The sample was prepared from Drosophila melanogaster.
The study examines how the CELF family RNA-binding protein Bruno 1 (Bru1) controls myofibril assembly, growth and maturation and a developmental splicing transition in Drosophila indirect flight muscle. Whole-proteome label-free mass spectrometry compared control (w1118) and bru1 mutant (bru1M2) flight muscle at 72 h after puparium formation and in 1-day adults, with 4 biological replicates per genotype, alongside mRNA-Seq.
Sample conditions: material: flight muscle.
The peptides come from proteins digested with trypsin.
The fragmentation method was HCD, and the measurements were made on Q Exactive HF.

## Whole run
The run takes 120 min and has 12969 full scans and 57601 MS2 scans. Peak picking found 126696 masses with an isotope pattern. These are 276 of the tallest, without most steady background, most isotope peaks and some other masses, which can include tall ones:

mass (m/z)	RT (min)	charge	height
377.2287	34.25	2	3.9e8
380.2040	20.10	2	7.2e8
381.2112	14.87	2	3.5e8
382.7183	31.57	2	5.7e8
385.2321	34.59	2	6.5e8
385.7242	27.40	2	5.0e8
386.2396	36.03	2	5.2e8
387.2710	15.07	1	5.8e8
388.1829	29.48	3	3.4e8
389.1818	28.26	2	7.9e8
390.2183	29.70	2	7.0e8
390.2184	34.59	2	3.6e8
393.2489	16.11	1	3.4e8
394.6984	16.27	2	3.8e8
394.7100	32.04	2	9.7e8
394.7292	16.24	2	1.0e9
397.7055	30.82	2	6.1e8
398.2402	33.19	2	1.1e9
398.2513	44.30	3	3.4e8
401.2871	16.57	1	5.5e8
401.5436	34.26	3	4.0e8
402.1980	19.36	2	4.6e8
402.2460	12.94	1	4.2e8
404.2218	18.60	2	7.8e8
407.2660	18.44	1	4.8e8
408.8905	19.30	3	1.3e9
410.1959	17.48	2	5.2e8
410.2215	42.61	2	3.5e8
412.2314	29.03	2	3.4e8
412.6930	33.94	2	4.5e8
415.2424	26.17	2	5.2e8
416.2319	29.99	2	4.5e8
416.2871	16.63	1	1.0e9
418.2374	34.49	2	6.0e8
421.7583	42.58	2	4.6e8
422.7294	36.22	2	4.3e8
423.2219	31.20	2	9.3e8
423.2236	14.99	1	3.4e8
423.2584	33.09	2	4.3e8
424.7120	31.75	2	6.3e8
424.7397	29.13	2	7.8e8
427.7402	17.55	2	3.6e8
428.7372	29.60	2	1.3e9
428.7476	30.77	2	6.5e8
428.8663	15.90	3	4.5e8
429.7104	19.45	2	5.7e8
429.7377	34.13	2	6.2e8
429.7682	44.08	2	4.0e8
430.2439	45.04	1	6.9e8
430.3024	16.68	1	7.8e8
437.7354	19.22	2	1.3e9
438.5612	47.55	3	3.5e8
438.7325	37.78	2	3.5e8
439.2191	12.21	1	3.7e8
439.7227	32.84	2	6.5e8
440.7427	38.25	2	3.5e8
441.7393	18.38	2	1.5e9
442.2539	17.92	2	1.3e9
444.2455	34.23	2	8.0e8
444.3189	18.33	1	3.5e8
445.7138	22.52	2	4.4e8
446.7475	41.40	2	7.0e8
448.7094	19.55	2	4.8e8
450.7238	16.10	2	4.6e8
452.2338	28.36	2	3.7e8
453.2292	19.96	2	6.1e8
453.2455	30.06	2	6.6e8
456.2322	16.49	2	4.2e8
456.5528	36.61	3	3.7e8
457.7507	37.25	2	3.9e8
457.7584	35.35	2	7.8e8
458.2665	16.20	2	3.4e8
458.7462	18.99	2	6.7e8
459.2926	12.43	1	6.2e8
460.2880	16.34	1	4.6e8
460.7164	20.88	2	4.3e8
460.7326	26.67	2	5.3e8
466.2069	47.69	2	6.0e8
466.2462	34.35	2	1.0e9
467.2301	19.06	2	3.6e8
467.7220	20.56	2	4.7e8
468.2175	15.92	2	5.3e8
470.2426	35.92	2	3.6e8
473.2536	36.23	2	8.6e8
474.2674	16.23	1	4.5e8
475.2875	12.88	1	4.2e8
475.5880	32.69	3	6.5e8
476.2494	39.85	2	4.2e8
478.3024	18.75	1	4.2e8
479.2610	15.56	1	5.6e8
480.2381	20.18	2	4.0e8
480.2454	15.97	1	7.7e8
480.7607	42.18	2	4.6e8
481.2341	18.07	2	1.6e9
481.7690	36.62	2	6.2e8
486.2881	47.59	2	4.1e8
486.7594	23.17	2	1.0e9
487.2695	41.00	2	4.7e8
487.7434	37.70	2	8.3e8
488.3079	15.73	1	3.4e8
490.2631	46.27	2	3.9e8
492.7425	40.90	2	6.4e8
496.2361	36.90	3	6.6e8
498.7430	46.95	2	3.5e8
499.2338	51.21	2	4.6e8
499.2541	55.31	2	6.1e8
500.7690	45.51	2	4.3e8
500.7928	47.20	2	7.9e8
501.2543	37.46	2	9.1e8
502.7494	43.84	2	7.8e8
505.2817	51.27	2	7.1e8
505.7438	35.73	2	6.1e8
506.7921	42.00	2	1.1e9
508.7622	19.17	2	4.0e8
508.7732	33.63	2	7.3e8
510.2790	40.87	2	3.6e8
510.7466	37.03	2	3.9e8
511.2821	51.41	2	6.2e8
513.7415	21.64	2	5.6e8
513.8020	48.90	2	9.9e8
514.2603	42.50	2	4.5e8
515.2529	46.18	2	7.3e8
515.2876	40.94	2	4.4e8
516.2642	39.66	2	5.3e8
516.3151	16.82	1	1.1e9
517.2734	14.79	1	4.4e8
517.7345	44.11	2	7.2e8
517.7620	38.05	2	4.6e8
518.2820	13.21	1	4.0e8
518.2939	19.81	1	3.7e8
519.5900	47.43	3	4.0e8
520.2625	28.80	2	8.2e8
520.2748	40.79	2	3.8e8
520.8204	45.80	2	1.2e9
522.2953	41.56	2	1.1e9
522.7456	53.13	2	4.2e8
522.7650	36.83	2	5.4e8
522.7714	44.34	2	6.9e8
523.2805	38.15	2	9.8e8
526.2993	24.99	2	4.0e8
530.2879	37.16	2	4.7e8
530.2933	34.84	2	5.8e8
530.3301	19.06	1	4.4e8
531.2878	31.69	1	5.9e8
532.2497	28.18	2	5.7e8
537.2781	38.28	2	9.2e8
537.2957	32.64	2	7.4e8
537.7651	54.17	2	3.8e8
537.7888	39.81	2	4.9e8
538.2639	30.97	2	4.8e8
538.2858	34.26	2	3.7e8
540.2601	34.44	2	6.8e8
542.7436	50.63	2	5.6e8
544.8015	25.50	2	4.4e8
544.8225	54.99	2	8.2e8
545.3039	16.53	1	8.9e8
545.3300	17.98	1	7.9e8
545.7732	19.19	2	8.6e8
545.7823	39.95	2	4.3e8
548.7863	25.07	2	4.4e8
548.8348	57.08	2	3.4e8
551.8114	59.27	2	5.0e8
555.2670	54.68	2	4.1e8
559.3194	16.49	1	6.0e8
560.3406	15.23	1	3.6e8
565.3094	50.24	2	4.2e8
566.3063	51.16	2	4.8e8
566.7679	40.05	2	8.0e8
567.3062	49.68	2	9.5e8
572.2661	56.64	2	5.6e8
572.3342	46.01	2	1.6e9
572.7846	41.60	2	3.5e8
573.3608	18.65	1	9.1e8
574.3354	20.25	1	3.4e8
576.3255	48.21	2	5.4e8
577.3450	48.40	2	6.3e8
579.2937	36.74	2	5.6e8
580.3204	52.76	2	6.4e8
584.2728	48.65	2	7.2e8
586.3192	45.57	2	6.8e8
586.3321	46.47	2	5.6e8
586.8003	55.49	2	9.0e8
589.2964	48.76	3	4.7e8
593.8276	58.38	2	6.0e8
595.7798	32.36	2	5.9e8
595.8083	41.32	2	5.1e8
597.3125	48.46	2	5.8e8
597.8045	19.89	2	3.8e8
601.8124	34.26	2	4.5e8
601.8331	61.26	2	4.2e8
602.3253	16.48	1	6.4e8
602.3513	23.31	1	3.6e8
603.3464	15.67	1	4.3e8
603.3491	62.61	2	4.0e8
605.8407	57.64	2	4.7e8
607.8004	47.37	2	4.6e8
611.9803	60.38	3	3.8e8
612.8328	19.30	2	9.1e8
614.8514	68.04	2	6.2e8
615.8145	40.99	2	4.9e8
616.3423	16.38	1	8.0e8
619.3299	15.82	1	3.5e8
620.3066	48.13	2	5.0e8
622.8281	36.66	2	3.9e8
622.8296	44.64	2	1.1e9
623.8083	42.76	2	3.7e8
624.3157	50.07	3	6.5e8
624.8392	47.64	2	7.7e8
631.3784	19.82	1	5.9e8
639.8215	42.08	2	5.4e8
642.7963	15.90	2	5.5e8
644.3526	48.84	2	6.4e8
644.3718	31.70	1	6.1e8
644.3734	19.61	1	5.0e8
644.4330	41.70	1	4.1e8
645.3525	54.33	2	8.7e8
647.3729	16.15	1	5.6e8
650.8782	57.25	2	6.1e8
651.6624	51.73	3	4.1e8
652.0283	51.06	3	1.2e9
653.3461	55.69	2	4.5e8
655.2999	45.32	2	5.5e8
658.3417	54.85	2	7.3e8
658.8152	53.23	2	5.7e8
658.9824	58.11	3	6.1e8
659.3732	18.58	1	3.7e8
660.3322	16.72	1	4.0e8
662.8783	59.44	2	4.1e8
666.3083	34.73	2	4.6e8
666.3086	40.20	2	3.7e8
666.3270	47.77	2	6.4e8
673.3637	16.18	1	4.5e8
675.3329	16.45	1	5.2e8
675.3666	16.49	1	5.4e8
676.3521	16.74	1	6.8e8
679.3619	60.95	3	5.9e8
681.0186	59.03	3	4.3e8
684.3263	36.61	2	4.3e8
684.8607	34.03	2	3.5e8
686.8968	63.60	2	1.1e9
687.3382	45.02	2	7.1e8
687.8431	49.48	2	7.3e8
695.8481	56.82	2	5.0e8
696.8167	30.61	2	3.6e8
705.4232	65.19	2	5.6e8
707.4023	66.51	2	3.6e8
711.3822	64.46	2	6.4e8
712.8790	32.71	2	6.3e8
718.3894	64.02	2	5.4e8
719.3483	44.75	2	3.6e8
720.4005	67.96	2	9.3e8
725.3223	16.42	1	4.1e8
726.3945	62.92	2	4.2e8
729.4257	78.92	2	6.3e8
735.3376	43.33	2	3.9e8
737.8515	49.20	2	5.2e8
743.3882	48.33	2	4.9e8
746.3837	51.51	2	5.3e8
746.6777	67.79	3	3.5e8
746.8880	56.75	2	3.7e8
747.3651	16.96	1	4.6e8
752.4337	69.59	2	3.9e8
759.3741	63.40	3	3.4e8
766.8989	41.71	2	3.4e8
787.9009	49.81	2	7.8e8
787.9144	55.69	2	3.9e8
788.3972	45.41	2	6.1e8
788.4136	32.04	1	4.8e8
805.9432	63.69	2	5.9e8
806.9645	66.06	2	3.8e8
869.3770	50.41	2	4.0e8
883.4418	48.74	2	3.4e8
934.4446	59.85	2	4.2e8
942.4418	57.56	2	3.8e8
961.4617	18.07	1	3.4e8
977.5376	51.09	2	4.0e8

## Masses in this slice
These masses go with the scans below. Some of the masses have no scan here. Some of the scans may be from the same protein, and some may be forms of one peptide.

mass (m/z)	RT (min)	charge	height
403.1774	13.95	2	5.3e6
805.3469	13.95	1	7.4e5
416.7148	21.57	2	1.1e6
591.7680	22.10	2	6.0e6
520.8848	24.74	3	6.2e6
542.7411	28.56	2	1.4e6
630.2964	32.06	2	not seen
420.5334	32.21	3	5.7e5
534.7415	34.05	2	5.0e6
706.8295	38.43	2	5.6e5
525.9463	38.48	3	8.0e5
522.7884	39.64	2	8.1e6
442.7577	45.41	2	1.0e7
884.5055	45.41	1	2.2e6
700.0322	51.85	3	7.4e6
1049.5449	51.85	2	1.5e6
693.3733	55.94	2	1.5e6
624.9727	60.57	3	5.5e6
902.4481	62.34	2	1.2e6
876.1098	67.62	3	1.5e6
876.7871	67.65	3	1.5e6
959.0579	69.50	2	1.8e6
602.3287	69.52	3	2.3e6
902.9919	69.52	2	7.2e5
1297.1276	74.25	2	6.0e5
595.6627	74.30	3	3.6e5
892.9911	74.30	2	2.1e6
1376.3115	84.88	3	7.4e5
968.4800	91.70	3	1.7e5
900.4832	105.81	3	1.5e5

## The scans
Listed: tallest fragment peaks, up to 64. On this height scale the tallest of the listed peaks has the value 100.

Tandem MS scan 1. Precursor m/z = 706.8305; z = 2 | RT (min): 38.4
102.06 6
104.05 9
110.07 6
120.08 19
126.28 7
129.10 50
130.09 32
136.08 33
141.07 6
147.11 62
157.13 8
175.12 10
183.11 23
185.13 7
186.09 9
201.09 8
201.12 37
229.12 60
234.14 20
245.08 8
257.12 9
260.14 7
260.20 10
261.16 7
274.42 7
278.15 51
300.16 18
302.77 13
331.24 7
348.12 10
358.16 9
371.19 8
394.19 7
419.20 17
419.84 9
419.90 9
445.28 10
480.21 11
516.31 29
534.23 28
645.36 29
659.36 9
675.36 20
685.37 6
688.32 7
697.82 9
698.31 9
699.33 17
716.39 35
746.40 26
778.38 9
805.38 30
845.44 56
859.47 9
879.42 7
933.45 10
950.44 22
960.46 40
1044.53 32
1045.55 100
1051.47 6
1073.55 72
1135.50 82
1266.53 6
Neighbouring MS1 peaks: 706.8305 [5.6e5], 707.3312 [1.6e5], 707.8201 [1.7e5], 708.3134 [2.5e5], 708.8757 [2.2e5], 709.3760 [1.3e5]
Likeliest peptide: RFDDATVQSDMK
Confidence in the match: 0.99
Close rivals: none close
Source protein: Heat shock 70 kDa protein cognate 1 (Hsc70-1, P29843)
Matched peaks: 104.05 is imm M | 120.08 is imm F | 129.10 is y1-H2O | 130.09 is y1-NH3 | 147.11 is y1 | 260.14 is y2-H2O | 278.15 is y2 | 394.19 is b7-H2O 2+ | 419.20 is b3 | 480.21 is y4 | 534.23 is b4 | 697.82 is precursor-H2O 2+ | 698.31 is precursor-NH3 2+ | 805.38 is b7 | 879.42 is y8 | 933.45 is b8 | 1135.50 is b10

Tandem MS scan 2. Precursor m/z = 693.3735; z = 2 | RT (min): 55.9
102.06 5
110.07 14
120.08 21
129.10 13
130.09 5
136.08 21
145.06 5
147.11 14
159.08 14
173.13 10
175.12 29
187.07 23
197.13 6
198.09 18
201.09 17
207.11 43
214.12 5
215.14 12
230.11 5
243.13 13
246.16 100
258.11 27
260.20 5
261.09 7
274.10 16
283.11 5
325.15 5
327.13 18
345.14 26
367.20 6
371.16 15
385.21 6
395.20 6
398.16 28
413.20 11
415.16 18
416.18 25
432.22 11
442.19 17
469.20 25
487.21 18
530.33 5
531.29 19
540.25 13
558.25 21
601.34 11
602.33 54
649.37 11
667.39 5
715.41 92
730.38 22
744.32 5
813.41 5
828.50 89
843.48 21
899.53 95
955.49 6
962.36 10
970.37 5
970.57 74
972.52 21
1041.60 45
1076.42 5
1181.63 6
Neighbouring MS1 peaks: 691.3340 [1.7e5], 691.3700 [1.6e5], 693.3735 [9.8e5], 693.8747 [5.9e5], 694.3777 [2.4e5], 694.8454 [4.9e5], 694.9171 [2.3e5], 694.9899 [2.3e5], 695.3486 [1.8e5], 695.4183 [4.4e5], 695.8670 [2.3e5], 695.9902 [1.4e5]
Likeliest peptide: ASGEAAAIIAVADAR
Confidence in the match: 0.99
Close rivals: none close
Source protein: SD03319p (Stoml2, Q8T3K9)
Matched peaks: 102.06 is imm E | 145.06 is SG internal | 159.08 is b2 | 175.12 is y1 | 187.07 is GE internal | 198.09 is b3-H2O | 201.09 is EA internal | 214.12 is AAA internal | 246.16 is y2 | 258.11 is GEA internal | 274.10 is SGE internal | 327.13 is b4-H2O | 345.14 is b4 | 398.16 is b5-H2O | 416.18 is b5 | 432.22 is y4 | 469.20 is b6-H2O | 487.21 is b6 | 531.29 is y5 | 540.25 is b7-H2O | 558.25 is b7 | 602.33 is y6 | 715.41 is y7 | 828.50 is y8 | 899.53 is y9 | 970.57 is y10 | 1041.60 is y11

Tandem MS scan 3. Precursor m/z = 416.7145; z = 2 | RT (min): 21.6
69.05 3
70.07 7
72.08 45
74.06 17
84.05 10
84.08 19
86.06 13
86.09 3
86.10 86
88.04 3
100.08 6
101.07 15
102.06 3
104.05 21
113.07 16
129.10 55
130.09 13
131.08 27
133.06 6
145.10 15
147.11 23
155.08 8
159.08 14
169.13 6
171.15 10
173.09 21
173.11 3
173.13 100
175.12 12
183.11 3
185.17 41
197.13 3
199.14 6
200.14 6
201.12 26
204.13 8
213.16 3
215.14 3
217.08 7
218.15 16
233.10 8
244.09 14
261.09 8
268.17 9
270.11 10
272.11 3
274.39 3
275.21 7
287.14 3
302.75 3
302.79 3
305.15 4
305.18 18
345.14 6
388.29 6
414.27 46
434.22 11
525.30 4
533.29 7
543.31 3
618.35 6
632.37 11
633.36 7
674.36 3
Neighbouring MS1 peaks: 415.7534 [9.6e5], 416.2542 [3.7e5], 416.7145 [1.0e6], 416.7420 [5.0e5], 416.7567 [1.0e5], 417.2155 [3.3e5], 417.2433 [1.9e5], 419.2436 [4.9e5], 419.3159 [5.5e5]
Likeliest peptide: GTMEPVAK
Confidence in the match: 0.99
Close rivals: none close
Source protein: Heat shock 70 kDa protein cognate 1 (Hsc70-1, P29843)
Matched peaks: 70.07 is imm P | 72.08 is imm V | 74.06 is imm T | 84.05 is imm E-H2O | 84.08 is imm K-NH3 | 102.06 is imm E | 104.05 is imm M | 129.10 is y1-H2O | 130.09 is y1-NH3 | 131.08 is a2 | 147.11 is y1 | 159.08 is b2 | 200.14 is y2-H2O | 201.12 is y2-NH3 | 218.15 is y2 | 268.17 is PVA internal | 272.11 is b3-H2O | 414.27 is y4 | 525.30 is y5-H2O | 543.31 is y5 | 674.36 is y6
Probably co-isolated: TVVVETGK, 2+, precursor 416.74. Ions: 204.13 is y2 | 305.18 is y3 | 434.22 is y4 | 533.29 is y5 | 632.37 is y6

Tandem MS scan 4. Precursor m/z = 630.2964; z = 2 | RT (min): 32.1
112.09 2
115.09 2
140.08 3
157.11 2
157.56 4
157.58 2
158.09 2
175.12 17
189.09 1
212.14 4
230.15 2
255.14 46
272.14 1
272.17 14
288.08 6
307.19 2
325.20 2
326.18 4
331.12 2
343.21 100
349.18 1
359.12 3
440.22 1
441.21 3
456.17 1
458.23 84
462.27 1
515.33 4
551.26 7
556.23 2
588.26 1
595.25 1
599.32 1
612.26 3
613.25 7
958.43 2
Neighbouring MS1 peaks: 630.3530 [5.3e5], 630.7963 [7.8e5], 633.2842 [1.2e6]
Likeliest peptide: STLDDEHLSSR
Confidence in the match: 0.90
Close rivals: none close
Source protein: Heat shock 70 kDa protein cognate 1 (Hsc70-1, P29843)
Matched peaks: 112.09 is imm R-NH3 | 157.11 is y1-H2O | 158.09 is y1-NH3 | 175.12 is y1 | 189.09 is b2 | 349.18 is y3 | 462.27 is y4 | 599.32 is y5 | 958.43 is y8

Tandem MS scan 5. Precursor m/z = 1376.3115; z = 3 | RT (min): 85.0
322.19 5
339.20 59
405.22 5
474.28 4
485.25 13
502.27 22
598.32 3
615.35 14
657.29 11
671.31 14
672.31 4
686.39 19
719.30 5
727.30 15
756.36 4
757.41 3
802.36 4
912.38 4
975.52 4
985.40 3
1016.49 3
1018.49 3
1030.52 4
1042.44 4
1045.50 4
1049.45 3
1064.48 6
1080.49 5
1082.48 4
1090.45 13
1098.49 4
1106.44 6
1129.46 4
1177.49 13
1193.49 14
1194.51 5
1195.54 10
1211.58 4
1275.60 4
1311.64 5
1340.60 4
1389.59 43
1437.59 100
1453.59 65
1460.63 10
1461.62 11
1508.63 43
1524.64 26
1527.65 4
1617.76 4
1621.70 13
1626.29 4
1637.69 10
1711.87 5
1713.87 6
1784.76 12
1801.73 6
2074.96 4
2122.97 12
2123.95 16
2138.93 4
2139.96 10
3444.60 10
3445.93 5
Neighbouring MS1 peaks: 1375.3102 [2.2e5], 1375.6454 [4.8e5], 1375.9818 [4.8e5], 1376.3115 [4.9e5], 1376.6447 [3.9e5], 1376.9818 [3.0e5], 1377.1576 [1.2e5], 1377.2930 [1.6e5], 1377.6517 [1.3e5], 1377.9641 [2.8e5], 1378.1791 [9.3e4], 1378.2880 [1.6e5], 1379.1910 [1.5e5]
Likeliest peptide: not identified

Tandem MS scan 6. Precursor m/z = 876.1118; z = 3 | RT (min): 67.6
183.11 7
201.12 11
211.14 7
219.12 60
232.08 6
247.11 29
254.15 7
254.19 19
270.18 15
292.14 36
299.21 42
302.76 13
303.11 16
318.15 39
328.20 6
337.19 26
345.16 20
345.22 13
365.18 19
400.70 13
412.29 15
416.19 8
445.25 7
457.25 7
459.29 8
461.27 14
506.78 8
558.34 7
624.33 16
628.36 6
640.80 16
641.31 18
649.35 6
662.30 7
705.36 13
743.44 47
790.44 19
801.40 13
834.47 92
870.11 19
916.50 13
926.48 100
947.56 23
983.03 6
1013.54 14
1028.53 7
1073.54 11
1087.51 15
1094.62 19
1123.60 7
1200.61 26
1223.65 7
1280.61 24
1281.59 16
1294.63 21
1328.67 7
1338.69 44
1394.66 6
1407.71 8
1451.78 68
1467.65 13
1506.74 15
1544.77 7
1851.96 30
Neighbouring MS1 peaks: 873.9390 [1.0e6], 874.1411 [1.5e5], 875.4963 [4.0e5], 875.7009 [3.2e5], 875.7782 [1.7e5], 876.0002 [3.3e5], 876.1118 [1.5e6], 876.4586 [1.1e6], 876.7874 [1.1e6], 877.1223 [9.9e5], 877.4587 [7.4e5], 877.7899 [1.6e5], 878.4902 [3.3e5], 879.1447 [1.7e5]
Likeliest peptide: M(+15.99)VAC(+57.02)ALIPPLHLSYNENDILQAK
Confidence in the match: 0.90
Close rivals: none close
Source protein: NADH dehydrogenase [ubiquinone] 1 alpha subcomplex assembly factor 3 (NdufAF3, Q9W1H9)
Matched peaks: 183.11 is b2-CH4SO | 201.12 is y2-NH3 | 219.12 is a2 | 247.11 is b2 | 254.15 is b3-CH4SO | 303.11 is AC(+57.02)A internal | 318.15 is b3 | 328.20 is y3-H2O | 345.16 is C(+57.02)AL internal | 416.19 is AC(+57.02)AL internal | 445.25 is PPLH internal | 459.29 is y4 | 558.34 is PPLHL internal | 662.30 is b6 | 870.11 is precursor-H2O 3+ | 926.48 is y16 2+ | 983.03 is y17 2+ | 1294.63 is y11 | 1407.71 is y12 | 1544.77 is y13 | 1851.96 is y16

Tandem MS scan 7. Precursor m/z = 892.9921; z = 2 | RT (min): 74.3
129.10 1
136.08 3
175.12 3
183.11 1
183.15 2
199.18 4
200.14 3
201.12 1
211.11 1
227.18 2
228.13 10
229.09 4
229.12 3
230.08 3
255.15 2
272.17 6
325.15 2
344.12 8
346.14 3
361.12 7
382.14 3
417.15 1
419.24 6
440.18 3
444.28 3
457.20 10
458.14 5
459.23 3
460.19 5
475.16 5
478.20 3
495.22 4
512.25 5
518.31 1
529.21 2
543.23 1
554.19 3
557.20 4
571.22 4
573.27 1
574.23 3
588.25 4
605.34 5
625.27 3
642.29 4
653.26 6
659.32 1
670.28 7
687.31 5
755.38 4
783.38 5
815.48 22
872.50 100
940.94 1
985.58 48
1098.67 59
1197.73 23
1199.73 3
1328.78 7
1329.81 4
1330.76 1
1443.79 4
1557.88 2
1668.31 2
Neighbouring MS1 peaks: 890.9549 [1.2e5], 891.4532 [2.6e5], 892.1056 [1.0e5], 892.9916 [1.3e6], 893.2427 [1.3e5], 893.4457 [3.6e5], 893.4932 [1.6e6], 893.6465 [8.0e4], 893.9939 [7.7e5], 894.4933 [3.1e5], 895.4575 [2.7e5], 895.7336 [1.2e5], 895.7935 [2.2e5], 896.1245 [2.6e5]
Likeliest peptide: LNNDMVLIGPISVFPR
Confidence in the match: 0.99
Close rivals: none close
Source protein: NADH dehydrogenase [ubiquinone] 1 alpha subcomplex assembly factor 3 (NdufAF3, Q9W1H9)
Matched peaks: 175.12 is y1 | 183.11 is IS-H2O internal | 199.18 is LI-CO internal | 200.14 is a2 | 201.12 is IS internal | 211.11 is b2-NH3 | 227.18 is LI internal | 228.13 is b2 | 229.09 is NN internal | 230.08 is ND internal | 255.15 is y2-NH3 | 272.17 is y2 | 325.15 is b3-NH3 | 344.12 is NND internal | 346.14 is DMV internal | 361.12 is NDM internal | 419.24 is y3 | 440.18 is b4-NH3 | 457.20 is b4 | 459.23 is DMVL internal | 460.19 is NDMV internal | 475.16 is NNDM internal | 518.31 is y4 | 571.22 is b5-NH3 | 588.25 is b5 | 605.34 is y5 | 659.32 is a6 | 670.28 is b6-NH3 | 687.31 is b6 | 783.38 is b7-NH3 | 815.48 is y7 | 872.50 is y8 | 985.58 is y9 | 1098.67 is y10 | 1197.73 is y11 | 1328.78 is y12 | 1443.79 is y13

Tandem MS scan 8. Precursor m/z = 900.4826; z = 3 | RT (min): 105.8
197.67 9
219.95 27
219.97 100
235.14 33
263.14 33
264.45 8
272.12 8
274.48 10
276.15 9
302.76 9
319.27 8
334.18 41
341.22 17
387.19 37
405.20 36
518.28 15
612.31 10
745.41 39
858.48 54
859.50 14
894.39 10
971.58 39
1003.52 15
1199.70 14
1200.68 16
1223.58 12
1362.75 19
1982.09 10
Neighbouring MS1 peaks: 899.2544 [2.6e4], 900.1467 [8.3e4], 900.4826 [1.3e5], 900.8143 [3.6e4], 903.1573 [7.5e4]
Likeliest peptide: VYAVAGDVLDGYLYDLLINLLEEK picked at isotope +1
Confidence in the match: 0.99
Close rivals: none close
Source protein: CG6459 protein (CG6459, A0APE4)
Matched peaks: 235.14 is a2 | 263.14 is b2 | 276.15 is y2 | 334.18 is b3 | 341.22 is LIN internal | 387.19 is y3-H2O | 405.20 is y3 | 518.28 is y4 | 745.41 is y6 | 858.48 is y7 | 971.58 is y8 | 1003.52 is b10 | 1199.70 is y10 | 1223.58 is b12 | 1362.75 is y11

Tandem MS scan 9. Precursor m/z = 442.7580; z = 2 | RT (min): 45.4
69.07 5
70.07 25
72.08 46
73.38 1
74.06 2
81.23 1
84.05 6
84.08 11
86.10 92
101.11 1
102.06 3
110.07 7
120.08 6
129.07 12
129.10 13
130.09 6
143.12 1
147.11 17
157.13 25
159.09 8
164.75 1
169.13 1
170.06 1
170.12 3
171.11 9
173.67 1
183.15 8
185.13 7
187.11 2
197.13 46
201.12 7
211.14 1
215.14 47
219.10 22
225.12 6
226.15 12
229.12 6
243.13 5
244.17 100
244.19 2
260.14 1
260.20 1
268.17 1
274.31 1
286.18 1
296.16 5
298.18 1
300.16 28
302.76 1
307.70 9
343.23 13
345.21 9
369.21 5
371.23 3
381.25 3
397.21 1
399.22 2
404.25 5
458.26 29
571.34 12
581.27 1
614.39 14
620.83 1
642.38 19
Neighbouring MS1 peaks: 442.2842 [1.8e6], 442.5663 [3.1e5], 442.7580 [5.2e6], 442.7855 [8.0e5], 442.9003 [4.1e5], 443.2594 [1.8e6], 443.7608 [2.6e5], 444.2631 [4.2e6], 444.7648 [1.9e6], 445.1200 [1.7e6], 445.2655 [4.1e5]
Likeliest peptide: EIAIDVPK
Confidence in the match: 0.99
Close rivals: none close
Source protein: SD03319p (Stoml2, Q8T3K9)
Matched peaks: 70.07 is imm P | 72.08 is imm V | 84.05 is imm E-H2O | 84.08 is imm K-NH3 | 86.10 is imm L/I | 101.11 is imm K | 102.06 is a1 | 129.10 is y1-H2O | 130.09 is y1-NH3 | 147.11 is y1 | 157.13 is IA-CO internal | 169.13 is VP-CO internal | 185.13 is IA internal | 197.13 is VP internal | 201.12 is ID-CO internal | 215.14 is a2 | 225.12 is b2-H2O | 226.15 is y2-H2O | 229.12 is ID internal | 243.13 is b2 | 244.17 is y2 | 286.18 is y5 2+ | 296.16 is b3-H2O | 300.16 is AID internal | 343.23 is y3 | 399.22 is AIDV internal | 458.26 is y4 | 571.34 is y5 | 642.38 is y6

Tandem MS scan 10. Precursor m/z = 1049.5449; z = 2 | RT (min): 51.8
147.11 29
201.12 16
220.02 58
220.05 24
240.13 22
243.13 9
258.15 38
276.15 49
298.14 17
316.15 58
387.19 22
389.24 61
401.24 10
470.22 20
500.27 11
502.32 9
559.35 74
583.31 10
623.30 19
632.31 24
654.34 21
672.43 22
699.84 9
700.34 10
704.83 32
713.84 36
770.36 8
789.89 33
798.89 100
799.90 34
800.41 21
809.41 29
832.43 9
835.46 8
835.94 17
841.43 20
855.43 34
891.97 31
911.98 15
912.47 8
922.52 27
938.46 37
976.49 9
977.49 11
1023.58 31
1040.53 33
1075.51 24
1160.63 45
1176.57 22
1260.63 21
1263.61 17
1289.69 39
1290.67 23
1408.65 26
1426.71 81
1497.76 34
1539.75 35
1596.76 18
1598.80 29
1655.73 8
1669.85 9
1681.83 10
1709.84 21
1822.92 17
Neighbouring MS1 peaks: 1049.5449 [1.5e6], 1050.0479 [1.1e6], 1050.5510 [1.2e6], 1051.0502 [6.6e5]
Likeliest peptide: LSDLATAHEHTSYIGLLEK
Confidence in the match: 0.99
Close rivals: none close
Source protein: CG6459 protein (CG6459, A0APE4)
Matched peaks: 147.11 is y1 | 201.12 is b2 | 243.13 is LE internal | 258.15 is y2-H2O | 276.15 is y2 | 298.14 is b3-H2O | 316.15 is b3 | 387.19 is SDLA internal | 389.24 is y3 | 500.27 is b5 | 502.32 is y4 | 559.35 is y5 | 583.31 is b6-H2O | 623.30 is b12-H2O 2+ | 632.31 is b12 2+ | 654.34 is b7-H2O | 672.43 is y6 | 704.83 is b13-H2O 2+ | 713.84 is b13 2+ | 789.89 is b15-H2O 2+ | 798.89 is b15 2+ | 799.90 is y14 2+ | 809.41 is b8 | 855.43 is b16 2+ | 891.97 is y16 2+ | 911.98 is b17 2+ | 922.52 is y8 | 938.46 is b9 | 976.49 is b18 2+ | 1023.58 is y9 | 1040.53 is precursor-H2O 2+ | 1075.51 is b10 | 1160.63 is y10 | 1176.57 is b11 | 1263.61 is b12 | 1289.69 is y11 | 1408.65 is b13-H2O | 1426.71 is y12 | 1497.76 is y13 | 1539.75 is b14 | 1596.76 is b15 | 1598.80 is y14 | 1669.85 is y15 | 1709.84 is b16 | 1822.92 is b17

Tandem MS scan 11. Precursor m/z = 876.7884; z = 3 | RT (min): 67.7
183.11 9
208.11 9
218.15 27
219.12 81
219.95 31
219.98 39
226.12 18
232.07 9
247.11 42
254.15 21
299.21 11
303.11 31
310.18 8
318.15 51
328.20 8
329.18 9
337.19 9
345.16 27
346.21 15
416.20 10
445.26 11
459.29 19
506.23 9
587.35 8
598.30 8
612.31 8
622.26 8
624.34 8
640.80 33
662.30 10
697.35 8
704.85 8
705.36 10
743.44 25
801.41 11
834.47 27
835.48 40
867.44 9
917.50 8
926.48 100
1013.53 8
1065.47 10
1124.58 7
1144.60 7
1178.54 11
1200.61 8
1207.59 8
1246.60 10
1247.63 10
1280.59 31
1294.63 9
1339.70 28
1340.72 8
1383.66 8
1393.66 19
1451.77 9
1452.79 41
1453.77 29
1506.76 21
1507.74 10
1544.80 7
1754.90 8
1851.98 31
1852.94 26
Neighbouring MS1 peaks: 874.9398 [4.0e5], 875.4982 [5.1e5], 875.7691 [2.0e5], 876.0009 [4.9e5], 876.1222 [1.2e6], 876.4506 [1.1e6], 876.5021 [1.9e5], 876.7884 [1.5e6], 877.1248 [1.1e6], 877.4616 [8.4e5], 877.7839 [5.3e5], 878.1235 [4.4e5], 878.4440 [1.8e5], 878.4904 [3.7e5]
Likeliest peptide: M(+15.99)VAC(+57.02)ALIPPLHLSYNENDILQAK picked at isotope +2
Confidence in the match: 0.99
Close rivals: none close
Source protein: NADH dehydrogenase [ubiquinone] 1 alpha subcomplex assembly factor 3 (NdufAF3, Q9W1H9)
Matched peaks: 183.11 is b2-CH4SO | 218.15 is y2 | 219.12 is a2 | 247.11 is b2 | 254.15 is b3-CH4SO | 303.11 is AC(+57.02)A internal | 318.15 is b3 | 329.18 is y3-NH3 | 345.16 is C(+57.02)AL internal | 346.21 is y3 | 416.20 is AC(+57.02)AL internal | 445.26 is PPLH internal | 459.29 is y4 | 598.30 is b6-CH4SO | 662.30 is b6 | 926.48 is y16 2+ | 1207.59 is y10 | 1294.63 is y11 | 1754.90 is y15 | 1851.98 is y16

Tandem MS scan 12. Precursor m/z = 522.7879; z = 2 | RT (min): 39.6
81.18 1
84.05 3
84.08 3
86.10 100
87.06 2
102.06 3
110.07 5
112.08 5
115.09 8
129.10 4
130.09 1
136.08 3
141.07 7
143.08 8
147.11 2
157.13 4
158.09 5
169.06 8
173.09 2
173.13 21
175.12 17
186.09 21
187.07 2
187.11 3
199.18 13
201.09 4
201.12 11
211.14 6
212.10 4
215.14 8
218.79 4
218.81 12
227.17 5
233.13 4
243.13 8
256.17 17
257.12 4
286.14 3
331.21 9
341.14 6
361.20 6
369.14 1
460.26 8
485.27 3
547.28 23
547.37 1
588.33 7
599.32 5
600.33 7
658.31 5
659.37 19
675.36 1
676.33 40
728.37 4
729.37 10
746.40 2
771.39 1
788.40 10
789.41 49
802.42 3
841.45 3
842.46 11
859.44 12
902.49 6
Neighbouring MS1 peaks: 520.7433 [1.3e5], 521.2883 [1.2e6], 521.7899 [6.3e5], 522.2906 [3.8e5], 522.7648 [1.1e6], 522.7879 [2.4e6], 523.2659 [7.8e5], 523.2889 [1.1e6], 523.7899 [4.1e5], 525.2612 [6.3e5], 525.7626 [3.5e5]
Likeliest peptide: AAILESEGVR
Confidence in the match: 0.99
Close rivals: none close
Source protein: SD03319p (Stoml2, Q8T3K9)
Matched peaks: 84.05 is imm E-H2O | 86.10 is imm L/I | 102.06 is imm E | 115.09 is a2 | 143.08 is b2 | 158.09 is y1-NH3 | 169.06 is EG-H2O internal | 175.12 is y1 | 187.07 is EG internal | 199.18 is IL-CO internal | 215.14 is LE-CO internal | 227.17 is IL internal | 243.13 is LE internal | 256.17 is b3 | 286.14 is EGV internal | 331.21 is y3 | 547.28 is y5 | 658.31 is y6-H2O | 676.33 is y6 | 771.39 is b8 | 789.41 is y7 | 902.49 is y8
Probably co-isolated: ANAEAQVWR, 2+, precursor 522.76. Ions: 186.09 is b2 | 257.12 is b3 | 361.20 is y2 | 460.26 is y3 | 588.33 is y4 | 659.37 is y5 | 788.40 is y6 | 859.44 is y7

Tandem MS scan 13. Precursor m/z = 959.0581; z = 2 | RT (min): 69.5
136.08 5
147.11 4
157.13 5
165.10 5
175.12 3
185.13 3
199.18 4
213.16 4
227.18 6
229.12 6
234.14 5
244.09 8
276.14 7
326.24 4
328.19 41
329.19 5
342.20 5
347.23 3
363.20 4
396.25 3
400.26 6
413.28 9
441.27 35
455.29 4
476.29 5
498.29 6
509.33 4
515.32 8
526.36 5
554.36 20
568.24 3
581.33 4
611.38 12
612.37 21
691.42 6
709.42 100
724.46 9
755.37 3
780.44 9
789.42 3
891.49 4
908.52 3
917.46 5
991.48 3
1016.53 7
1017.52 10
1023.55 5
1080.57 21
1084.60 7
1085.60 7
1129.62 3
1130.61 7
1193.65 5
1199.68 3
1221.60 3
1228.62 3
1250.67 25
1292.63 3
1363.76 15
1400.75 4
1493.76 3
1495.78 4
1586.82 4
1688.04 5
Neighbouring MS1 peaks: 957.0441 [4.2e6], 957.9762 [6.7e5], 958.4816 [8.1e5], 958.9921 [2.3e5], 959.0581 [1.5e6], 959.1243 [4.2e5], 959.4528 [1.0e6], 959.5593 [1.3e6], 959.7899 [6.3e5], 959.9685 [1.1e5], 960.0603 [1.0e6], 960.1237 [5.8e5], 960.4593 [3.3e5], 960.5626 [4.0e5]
Likeliest peptide: IDVLIIGIGDQAPPPALSK
Confidence in the match: 0.99
Close rivals: none close
Source protein: NADH dehydrogenase [ubiquinone] 1 alpha subcomplex assembly factor 3 (NdufAF3, Q9W1H9)
Matched peaks: 147.11 is y1 | 157.13 is AL-CO internal | 185.13 is AL internal | 199.18 is LI-CO internal | 213.16 is VL internal | 227.18 is LI internal | 229.12 is b2 | 234.14 is y2 | 244.09 is DQ internal | 326.24 is VLI internal | 328.19 is b3 | 347.23 is y3 | 363.20 is APPP internal | 400.26 is y4-H2O | 413.28 is a4 | 441.27 is b4 | 476.29 is PPPAL internal | 498.29 is y5-NH3 | 515.32 is y5 | 526.36 is a5 | 554.36 is b5 | 612.37 is y6 | 691.42 is y7-H2O | 709.42 is y7 | 724.46 is b7 | 891.49 is y9-NH3 | 908.52 is y9 | 1023.55 is y10 | 1080.57 is y11 | 1193.65 is y12 | 1250.67 is y13 | 1363.76 is y14

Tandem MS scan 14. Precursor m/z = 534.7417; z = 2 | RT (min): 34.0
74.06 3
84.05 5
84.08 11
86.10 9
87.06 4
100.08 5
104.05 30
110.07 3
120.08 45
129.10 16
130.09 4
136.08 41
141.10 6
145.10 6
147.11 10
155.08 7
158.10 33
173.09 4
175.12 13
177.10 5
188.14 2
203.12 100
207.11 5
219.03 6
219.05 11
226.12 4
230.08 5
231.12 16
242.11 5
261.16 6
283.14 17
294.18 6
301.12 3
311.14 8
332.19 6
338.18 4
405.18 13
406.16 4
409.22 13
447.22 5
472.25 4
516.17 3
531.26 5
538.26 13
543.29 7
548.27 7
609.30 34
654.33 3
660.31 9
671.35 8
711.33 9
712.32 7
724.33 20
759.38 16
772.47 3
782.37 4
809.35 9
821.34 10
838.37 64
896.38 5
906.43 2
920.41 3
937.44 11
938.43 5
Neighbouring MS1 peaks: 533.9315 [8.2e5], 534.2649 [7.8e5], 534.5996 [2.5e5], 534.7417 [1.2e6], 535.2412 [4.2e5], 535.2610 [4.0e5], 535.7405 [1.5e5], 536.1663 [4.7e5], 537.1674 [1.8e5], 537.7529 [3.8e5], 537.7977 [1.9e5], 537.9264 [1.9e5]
Likeliest peptide: MVNDAEAYR
Confidence in the match: 0.99
Close rivals: none close
Source protein: Heat shock 70 kDa protein cognate 1 (Hsc70-1, P29843)
Matched peaks: 84.05 is imm E-H2O | 87.06 is imm N | 104.05 is imm M | 136.08 is imm Y | 175.12 is y1 | 203.12 is a2 | 230.08 is ND internal | 231.12 is b2 | 301.12 is NDA internal | 338.18 is y2 | 409.22 is y3 | 538.26 is y4 | 609.30 is y5 | 724.33 is y6 | 821.34 is y7-NH3 | 838.37 is y7 | 920.41 is y8-NH3 | 937.44 is y8

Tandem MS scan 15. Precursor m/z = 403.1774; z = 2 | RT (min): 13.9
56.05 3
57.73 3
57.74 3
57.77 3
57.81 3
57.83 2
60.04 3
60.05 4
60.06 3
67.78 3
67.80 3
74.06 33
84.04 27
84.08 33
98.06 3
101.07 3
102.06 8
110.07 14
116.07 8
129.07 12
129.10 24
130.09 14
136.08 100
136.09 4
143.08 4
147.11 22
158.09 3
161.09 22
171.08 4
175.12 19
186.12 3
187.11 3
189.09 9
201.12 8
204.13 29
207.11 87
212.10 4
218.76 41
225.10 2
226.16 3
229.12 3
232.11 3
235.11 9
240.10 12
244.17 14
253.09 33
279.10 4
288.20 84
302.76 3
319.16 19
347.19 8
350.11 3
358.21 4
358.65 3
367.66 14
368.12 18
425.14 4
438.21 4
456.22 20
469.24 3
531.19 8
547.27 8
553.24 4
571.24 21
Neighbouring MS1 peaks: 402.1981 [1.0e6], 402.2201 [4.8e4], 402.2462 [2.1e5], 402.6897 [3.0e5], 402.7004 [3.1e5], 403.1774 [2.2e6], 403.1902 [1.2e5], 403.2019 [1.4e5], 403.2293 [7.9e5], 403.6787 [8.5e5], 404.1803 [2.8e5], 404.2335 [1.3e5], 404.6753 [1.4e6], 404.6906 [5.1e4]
Likeliest peptide: AYDHDGK
Confidence in the match: 0.99
Close rivals: none close
Source protein: NADH dehydrogenase [ubiquinone] 1 alpha subcomplex assembly factor 3 (NdufAF3, Q9W1H9)
Matched peaks: 84.08 is imm K-NH3 | 110.07 is imm H | 129.10 is y1-H2O | 130.09 is y1-NH3 | 136.08 is imm Y | 147.11 is y1 | 186.12 is y2-H2O | 187.11 is y2-NH3 | 204.13 is y2 | 207.11 is a2 | 225.10 is DH-CO internal | 235.11 is b2 | 253.09 is DH internal | 279.10 is YD internal | 319.16 is y3 | 358.65 is y6-H2O 2+ | 367.66 is y6 2+ | 368.12 is DHD internal | 425.14 is DHDG internal | 438.21 is y4-H2O | 456.22 is y4 | 531.19 is YDHD internal | 553.24 is y5-H2O | 571.24 is y5

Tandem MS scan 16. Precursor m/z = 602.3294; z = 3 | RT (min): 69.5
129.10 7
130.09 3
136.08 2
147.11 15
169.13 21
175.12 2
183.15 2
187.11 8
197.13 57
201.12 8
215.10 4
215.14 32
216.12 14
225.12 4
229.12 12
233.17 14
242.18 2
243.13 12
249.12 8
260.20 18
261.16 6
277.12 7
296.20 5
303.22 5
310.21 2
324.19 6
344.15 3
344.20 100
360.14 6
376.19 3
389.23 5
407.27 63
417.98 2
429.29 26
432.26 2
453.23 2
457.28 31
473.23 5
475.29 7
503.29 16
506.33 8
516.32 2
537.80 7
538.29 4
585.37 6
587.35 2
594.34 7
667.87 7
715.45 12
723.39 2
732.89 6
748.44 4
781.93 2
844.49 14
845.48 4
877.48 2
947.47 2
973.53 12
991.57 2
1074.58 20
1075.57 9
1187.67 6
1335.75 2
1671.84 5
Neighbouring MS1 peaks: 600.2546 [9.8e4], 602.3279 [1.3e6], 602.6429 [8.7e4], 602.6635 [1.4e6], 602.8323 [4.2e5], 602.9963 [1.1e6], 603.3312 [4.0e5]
Likeliest peptide: ELVEFLTEEIVAERK
Confidence in the match: 0.99
Close rivals: none close
Source protein: CG6459 protein (CG6459, A0APE4)
Matched peaks: 129.10 is y1-H2O | 130.09 is y1-NH3 | 147.11 is y1 | 215.14 is a2 | 225.12 is b2-H2O | 243.13 is b2 | 303.22 is y2 | 324.19 is b3-H2O | 360.14 is TEE internal | 376.19 is VEF internal | 432.26 is y3 | 453.23 is b4-H2O | 503.29 is y4 | 537.80 is y9 2+ | 594.34 is y10 2+ | 667.87 is y11 2+ | 715.45 is y6 | 723.39 is y12-H2O 2+ | 781.93 is y13 2+ | 844.49 is y7 | 973.53 is y8 | 1074.58 is y9 | 1187.67 is y10

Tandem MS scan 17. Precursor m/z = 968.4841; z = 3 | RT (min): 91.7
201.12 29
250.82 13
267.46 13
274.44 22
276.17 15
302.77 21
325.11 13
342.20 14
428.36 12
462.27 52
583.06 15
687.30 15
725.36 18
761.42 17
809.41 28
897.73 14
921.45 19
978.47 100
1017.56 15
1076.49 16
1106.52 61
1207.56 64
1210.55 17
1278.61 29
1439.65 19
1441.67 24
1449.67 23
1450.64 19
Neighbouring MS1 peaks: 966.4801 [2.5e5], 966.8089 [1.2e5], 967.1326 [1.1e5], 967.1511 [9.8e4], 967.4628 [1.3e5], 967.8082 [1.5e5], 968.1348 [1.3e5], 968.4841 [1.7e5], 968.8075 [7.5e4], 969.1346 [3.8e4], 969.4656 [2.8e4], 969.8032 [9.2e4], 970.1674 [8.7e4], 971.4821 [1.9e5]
Likeliest peptide: unassigned

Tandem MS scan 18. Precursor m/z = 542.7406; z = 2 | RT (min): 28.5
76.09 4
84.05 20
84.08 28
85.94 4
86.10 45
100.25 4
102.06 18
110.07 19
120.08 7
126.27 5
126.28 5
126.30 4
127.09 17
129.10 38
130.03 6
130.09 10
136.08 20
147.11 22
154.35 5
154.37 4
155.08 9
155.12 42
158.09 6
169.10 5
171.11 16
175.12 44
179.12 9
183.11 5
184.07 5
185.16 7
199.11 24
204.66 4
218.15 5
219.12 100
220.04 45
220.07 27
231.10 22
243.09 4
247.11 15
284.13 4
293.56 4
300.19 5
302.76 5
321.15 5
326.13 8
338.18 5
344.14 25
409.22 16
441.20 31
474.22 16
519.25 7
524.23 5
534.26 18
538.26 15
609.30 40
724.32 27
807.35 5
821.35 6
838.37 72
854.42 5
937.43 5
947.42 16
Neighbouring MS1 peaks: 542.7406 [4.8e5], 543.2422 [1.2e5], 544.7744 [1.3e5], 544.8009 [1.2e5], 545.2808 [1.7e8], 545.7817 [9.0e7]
Against scan 14, the neutral mass is about 16.00 Da heavier. Recurring here: scan 14's y1, y2, y3, y4, y5, y6, y7 and y8. Shifted by that mass: scan 14's b2 to 247.11.
Likeliest peptide: M(+15.99)VNDAEAYR
Confidence in the match: 0.99
Close rivals: none close
Source protein: Heat shock 70 kDa protein cognate 1 (Hsc70-1, P29843)
Matched peaks: 84.05 is imm E-H2O | 102.06 is imm E | 136.08 is imm Y | 158.09 is y1-NH3 | 175.12 is y1 | 183.11 is b2-CH4SO | 219.12 is a2 | 247.11 is b2 | 321.15 is y2-NH3 | 338.18 is y2 | 409.22 is y3 | 538.26 is y4 | 609.30 is y5 | 724.32 is y6 | 821.35 is y7-NH3 | 838.37 is y7 | 937.43 is y8

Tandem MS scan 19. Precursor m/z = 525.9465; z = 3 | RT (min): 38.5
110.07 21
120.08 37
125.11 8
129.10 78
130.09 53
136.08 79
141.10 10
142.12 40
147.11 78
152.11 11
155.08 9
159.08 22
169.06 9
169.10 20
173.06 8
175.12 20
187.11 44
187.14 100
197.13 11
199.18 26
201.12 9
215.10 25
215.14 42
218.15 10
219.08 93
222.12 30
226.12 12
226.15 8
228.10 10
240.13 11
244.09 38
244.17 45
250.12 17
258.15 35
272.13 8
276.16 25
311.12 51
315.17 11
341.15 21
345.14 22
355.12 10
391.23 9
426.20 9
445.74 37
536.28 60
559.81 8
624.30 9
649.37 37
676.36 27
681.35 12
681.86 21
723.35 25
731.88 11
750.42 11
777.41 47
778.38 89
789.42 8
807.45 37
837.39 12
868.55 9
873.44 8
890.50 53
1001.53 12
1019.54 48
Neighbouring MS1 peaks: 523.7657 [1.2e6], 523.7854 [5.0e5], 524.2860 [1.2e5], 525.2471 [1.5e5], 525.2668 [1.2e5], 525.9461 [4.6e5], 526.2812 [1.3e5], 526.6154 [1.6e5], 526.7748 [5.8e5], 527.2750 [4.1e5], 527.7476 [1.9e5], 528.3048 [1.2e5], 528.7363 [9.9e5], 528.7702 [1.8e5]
Likeliest peptide: LTGADVELTK(+57.02)QTDK
Confidence in the match: 0.70
Close rivals: none close
Source protein: CG6459 protein (CG6459, A0APE4), if the peptide is right
Matched peaks: 129.10 is y1-H2O | 130.09 is y1-NH3 | 147.11 is y1 | 187.14 is a2 | 197.13 is b2-H2O | 215.14 is b2 | 244.09 is GAD internal | 244.17 is a3 | 345.14 is QTD internal | 559.81 is y9 2+ | 676.36 is y5 | 681.35 is y12 2+ | 723.35 is y13-NH3 2+ | 731.88 is y13 2+ | 777.41 is y6 | 890.50 is y7 | 1001.53 is y8-H2O | 1019.54 is y8

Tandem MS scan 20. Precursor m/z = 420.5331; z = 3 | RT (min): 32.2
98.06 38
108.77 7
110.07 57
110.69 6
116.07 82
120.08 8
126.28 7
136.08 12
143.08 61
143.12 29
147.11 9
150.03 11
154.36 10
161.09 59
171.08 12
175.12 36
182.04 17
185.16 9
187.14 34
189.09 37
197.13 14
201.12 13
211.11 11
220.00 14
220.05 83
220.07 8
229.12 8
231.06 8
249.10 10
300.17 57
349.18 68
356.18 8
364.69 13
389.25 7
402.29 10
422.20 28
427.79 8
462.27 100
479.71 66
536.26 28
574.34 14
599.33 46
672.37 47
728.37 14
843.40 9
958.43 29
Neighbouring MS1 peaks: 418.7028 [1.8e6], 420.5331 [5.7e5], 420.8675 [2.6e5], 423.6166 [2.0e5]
The same neutral mass as scan 4, at another charge and at about the same time. The peaks in common include that scan's b2, y1, y3, y4, y5 and y8.
Likeliest peptide: STLDDEHLSSR
Confidence in the match: 0.99
Close rivals: none close
Source protein: Heat shock 70 kDa protein cognate 1 (Hsc70-1, P29843)
Matched peaks: 110.07 is imm H | 161.09 is a2 | 171.08 is b2-H2O | 175.12 is y1 | 189.09 is b2 | 201.12 is LS internal | 231.06 is DD internal | 300.17 is y5 2+ | 349.18 is y3 | 364.69 is y6 2+ | 422.20 is y7 2+ | 462.27 is y4 | 479.71 is y8 2+ | 536.26 is y9 2+ | 599.33 is y5 | 728.37 is y6 | 843.40 is y7 | 958.43 is y8

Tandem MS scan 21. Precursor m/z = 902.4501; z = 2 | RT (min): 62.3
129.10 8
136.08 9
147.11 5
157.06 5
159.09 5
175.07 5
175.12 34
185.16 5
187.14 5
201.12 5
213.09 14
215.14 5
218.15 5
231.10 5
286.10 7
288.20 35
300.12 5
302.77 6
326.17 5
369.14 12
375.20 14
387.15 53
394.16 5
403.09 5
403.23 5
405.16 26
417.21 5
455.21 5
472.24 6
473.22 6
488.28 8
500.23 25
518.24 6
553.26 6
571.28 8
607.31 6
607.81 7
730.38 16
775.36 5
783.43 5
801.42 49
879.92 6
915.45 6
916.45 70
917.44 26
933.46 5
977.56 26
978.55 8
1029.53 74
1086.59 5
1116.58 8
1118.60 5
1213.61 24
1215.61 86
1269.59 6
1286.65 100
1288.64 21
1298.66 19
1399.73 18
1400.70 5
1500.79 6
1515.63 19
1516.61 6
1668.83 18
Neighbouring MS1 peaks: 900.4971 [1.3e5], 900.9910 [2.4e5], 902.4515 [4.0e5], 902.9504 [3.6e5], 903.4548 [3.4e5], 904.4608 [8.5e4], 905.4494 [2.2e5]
Likeliest peptide: SSETIAWLDANQLAER
Confidence in the match: 0.99
Close rivals: none close
Source protein: Heat shock 70 kDa protein cognate 1 (Hsc70-1, P29843)
Matched peaks: 157.06 is b2-H2O | 159.09 is imm W | 175.07 is b2 | 175.12 is y1 | 187.14 is TI-CO internal | 213.09 is ET-H2O internal | 215.14 is TI internal | 231.10 is ET internal | 286.10 is b3-H2O | 375.20 is y3 | 387.15 is b4-H2O | 405.16 is b4 | 488.28 is y4 | 500.23 is b5-H2O | 518.24 is b5 | 571.28 is b6-H2O | 730.38 is y6 | 775.36 is b7 | 801.42 is y7 | 916.45 is y8 | 1029.53 is y9 | 1215.61 is y10 | 1286.65 is y11 | 1399.73 is y12 | 1500.79 is y13

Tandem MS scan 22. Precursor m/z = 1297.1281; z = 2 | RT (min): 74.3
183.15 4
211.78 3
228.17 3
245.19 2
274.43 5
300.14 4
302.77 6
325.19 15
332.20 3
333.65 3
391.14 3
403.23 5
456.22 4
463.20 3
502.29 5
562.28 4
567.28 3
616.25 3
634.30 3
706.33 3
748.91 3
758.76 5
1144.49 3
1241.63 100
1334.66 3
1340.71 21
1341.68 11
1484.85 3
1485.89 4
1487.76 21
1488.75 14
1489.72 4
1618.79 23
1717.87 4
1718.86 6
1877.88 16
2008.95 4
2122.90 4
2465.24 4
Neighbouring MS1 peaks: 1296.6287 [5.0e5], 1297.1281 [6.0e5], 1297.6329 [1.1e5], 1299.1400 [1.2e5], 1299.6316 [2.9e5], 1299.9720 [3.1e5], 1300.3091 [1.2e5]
Likeliest peptide: ASTPINMC(+57.02)VMFVPQQEAWVVER picked at isotope +1
Confidence in the match: 0.90
Close rivals: none close
Source protein: SD03319p (Stoml2, Q8T3K9)
Matched peaks: 325.19 is PIN internal | 391.14 is MC(+57.02)V internal | 403.23 is y3 | 456.22 is PINM internal | 502.29 is y4 | 567.28 is b6-NH3 | 1241.63 is y10 | 1340.71 is y11 | 1487.76 is y12 | 1618.79 is y13 | 1717.87 is y14 | 1718.86 is y14 iso1 | 1877.88 is y15 | 2008.95 is y16

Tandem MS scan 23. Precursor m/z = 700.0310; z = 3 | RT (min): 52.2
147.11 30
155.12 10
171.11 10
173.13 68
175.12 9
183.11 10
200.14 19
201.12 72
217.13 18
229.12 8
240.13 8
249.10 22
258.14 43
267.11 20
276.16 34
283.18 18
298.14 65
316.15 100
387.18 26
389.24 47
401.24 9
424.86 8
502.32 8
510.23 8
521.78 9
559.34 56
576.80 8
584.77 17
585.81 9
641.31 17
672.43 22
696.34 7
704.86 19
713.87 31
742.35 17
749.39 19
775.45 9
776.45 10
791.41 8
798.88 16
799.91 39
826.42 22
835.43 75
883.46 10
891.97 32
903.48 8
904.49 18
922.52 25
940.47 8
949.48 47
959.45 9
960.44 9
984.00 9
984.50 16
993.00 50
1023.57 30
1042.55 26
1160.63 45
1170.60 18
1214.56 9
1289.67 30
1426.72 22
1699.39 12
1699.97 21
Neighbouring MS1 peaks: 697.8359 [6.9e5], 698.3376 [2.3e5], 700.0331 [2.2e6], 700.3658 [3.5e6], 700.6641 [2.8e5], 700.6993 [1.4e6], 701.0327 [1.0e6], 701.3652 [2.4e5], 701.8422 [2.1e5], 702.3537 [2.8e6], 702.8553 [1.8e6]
The same neutral mass as scan 10, at another charge and at about the same time. Shared peaks include that scan's y6, y8, y9, y10, y11, y12, y14 2+ and y16 2+.
Likeliest peptide: LSDLATAHEHTSYIGLLEK
Confidence in the match: 0.99
Close rivals: none close
Source protein: CG6459 protein (CG6459, A0APE4)
Matched peaks: 147.11 is y1 | 171.11 is IG internal | 173.13 is a2 | 183.11 is b2-H2O | 201.12 is b2 | 229.12 is DL internal | 249.10 is HE-H2O internal | 258.14 is y2-H2O | 267.11 is HE internal | 276.16 is y2 | 298.14 is b3-H2O | 316.15 is b3 | 387.18 is SDLA internal | 389.24 is y3 | 502.32 is y4 | 559.34 is y5 | 672.43 is y6 | 704.86 is y12-H2O 2+ | 713.87 is y12 2+ | 749.39 is y13 2+ | 791.41 is b8-H2O | 798.88 is b15 2+ | 799.91 is y14 2+ | 826.42 is y15-H2O 2+ | 835.43 is y15 2+ | 883.46 is y16-NH3 2+ | 891.97 is y16 2+ | 922.52 is y8 | 949.48 is y17 2+ | 984.00 is y18-H2O 2+ | 984.50 is y18-H2O 2+ iso1 | 993.00 is y18 2+ | 1023.57 is y9 | 1160.63 is y10 | 1289.67 is y11 | 1426.72 is y12

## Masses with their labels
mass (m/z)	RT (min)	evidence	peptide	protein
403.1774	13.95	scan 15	AYDHDGK	NdufAF3
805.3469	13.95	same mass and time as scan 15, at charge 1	AYDHDGK	NdufAF3
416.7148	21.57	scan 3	GTMEPVAK	Hsc70-1
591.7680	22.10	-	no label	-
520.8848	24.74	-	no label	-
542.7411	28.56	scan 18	M(+15.99)VNDAEAYR	Hsc70-1
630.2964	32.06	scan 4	STLDDEHLSSR	Hsc70-1
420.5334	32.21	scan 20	STLDDEHLSSR	Hsc70-1
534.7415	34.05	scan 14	MVNDAEAYR	Hsc70-1
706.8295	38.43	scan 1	RFDDATVQSDMK	Hsc70-1
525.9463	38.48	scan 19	LTGADVELTK(+57.02)QTDK (uncertain)	CG6459 protein (A0APE4), if the peptide is right
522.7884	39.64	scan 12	AAILESEGVR	Stoml2
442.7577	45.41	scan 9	EIAIDVPK	Stoml2
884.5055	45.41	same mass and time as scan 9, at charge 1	EIAIDVPK	Stoml2
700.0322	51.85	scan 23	LSDLATAHEHTSYIGLLEK	CG6459 protein (A0APE4)
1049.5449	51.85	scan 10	LSDLATAHEHTSYIGLLEK	CG6459 protein (A0APE4)
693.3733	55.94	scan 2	ASGEAAAIIAVADAR	Stoml2
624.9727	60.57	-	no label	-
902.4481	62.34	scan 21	SSETIAWLDANQLAER	Hsc70-1
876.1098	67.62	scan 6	M(+15.99)VAC(+57.02)ALIPPLHLSYNENDILQAK	NdufAF3
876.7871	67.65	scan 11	M(+15.99)VAC(+57.02)ALIPPLHLSYNENDILQAK picked at isotope +2	NdufAF3
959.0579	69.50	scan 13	IDVLIIGIGDQAPPPALSK	NdufAF3
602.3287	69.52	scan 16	ELVEFLTEEIVAERK	CG6459 protein (A0APE4)
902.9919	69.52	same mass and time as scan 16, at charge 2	ELVEFLTEEIVAERK	CG6459 protein (A0APE4)
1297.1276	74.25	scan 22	ASTPINMC(+57.02)VMFVPQQEAWVVER picked at isotope +1	Stoml2
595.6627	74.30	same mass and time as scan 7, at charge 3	LNNDMVLIGPISVFPR	NdufAF3
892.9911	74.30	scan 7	LNNDMVLIGPISVFPR	NdufAF3
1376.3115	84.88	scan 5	no label	-
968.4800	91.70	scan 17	no label	-
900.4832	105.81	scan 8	VYAVAGDVLDGYLYDLLINLLEEK picked at isotope +1	CG6459 protein (A0APE4)

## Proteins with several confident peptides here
- Scans 1, 3, 4, 14, 18, 20 and 21: 5 peptides of Heat shock 70 kDa protein cognate 1 (Hsc70-1, P29843). These scans cover residues 77-88, 312-319, 518-526, 551-561 and 574-589 of its 641 residues.
- Scans 2, 9, 12 and 22: 4 peptides of SD03319p (Stoml2, Q8T3K9). These scans cover residues 38-59, 89-96, 210-219 and 248-262 of its 369 residues.
- Scans 6, 7, 11, 13 and 15: 4 peptides of NADH dehydrogenase [ubiquinone] 1 alpha subcomplex assembly factor 3 (NdufAF3, Q9W1H9). These scans cover residues 37-43, 69-84, 112-130 and 164-186 of its 196 residues.
- Scans 8, 10, 16 and 23: 3 peptides of CG6459 protein (CG6459, A0APE4). These scans cover residues 72-86, 203-226 and 236-254 of its 263 residues. Scan 19 may belong here too.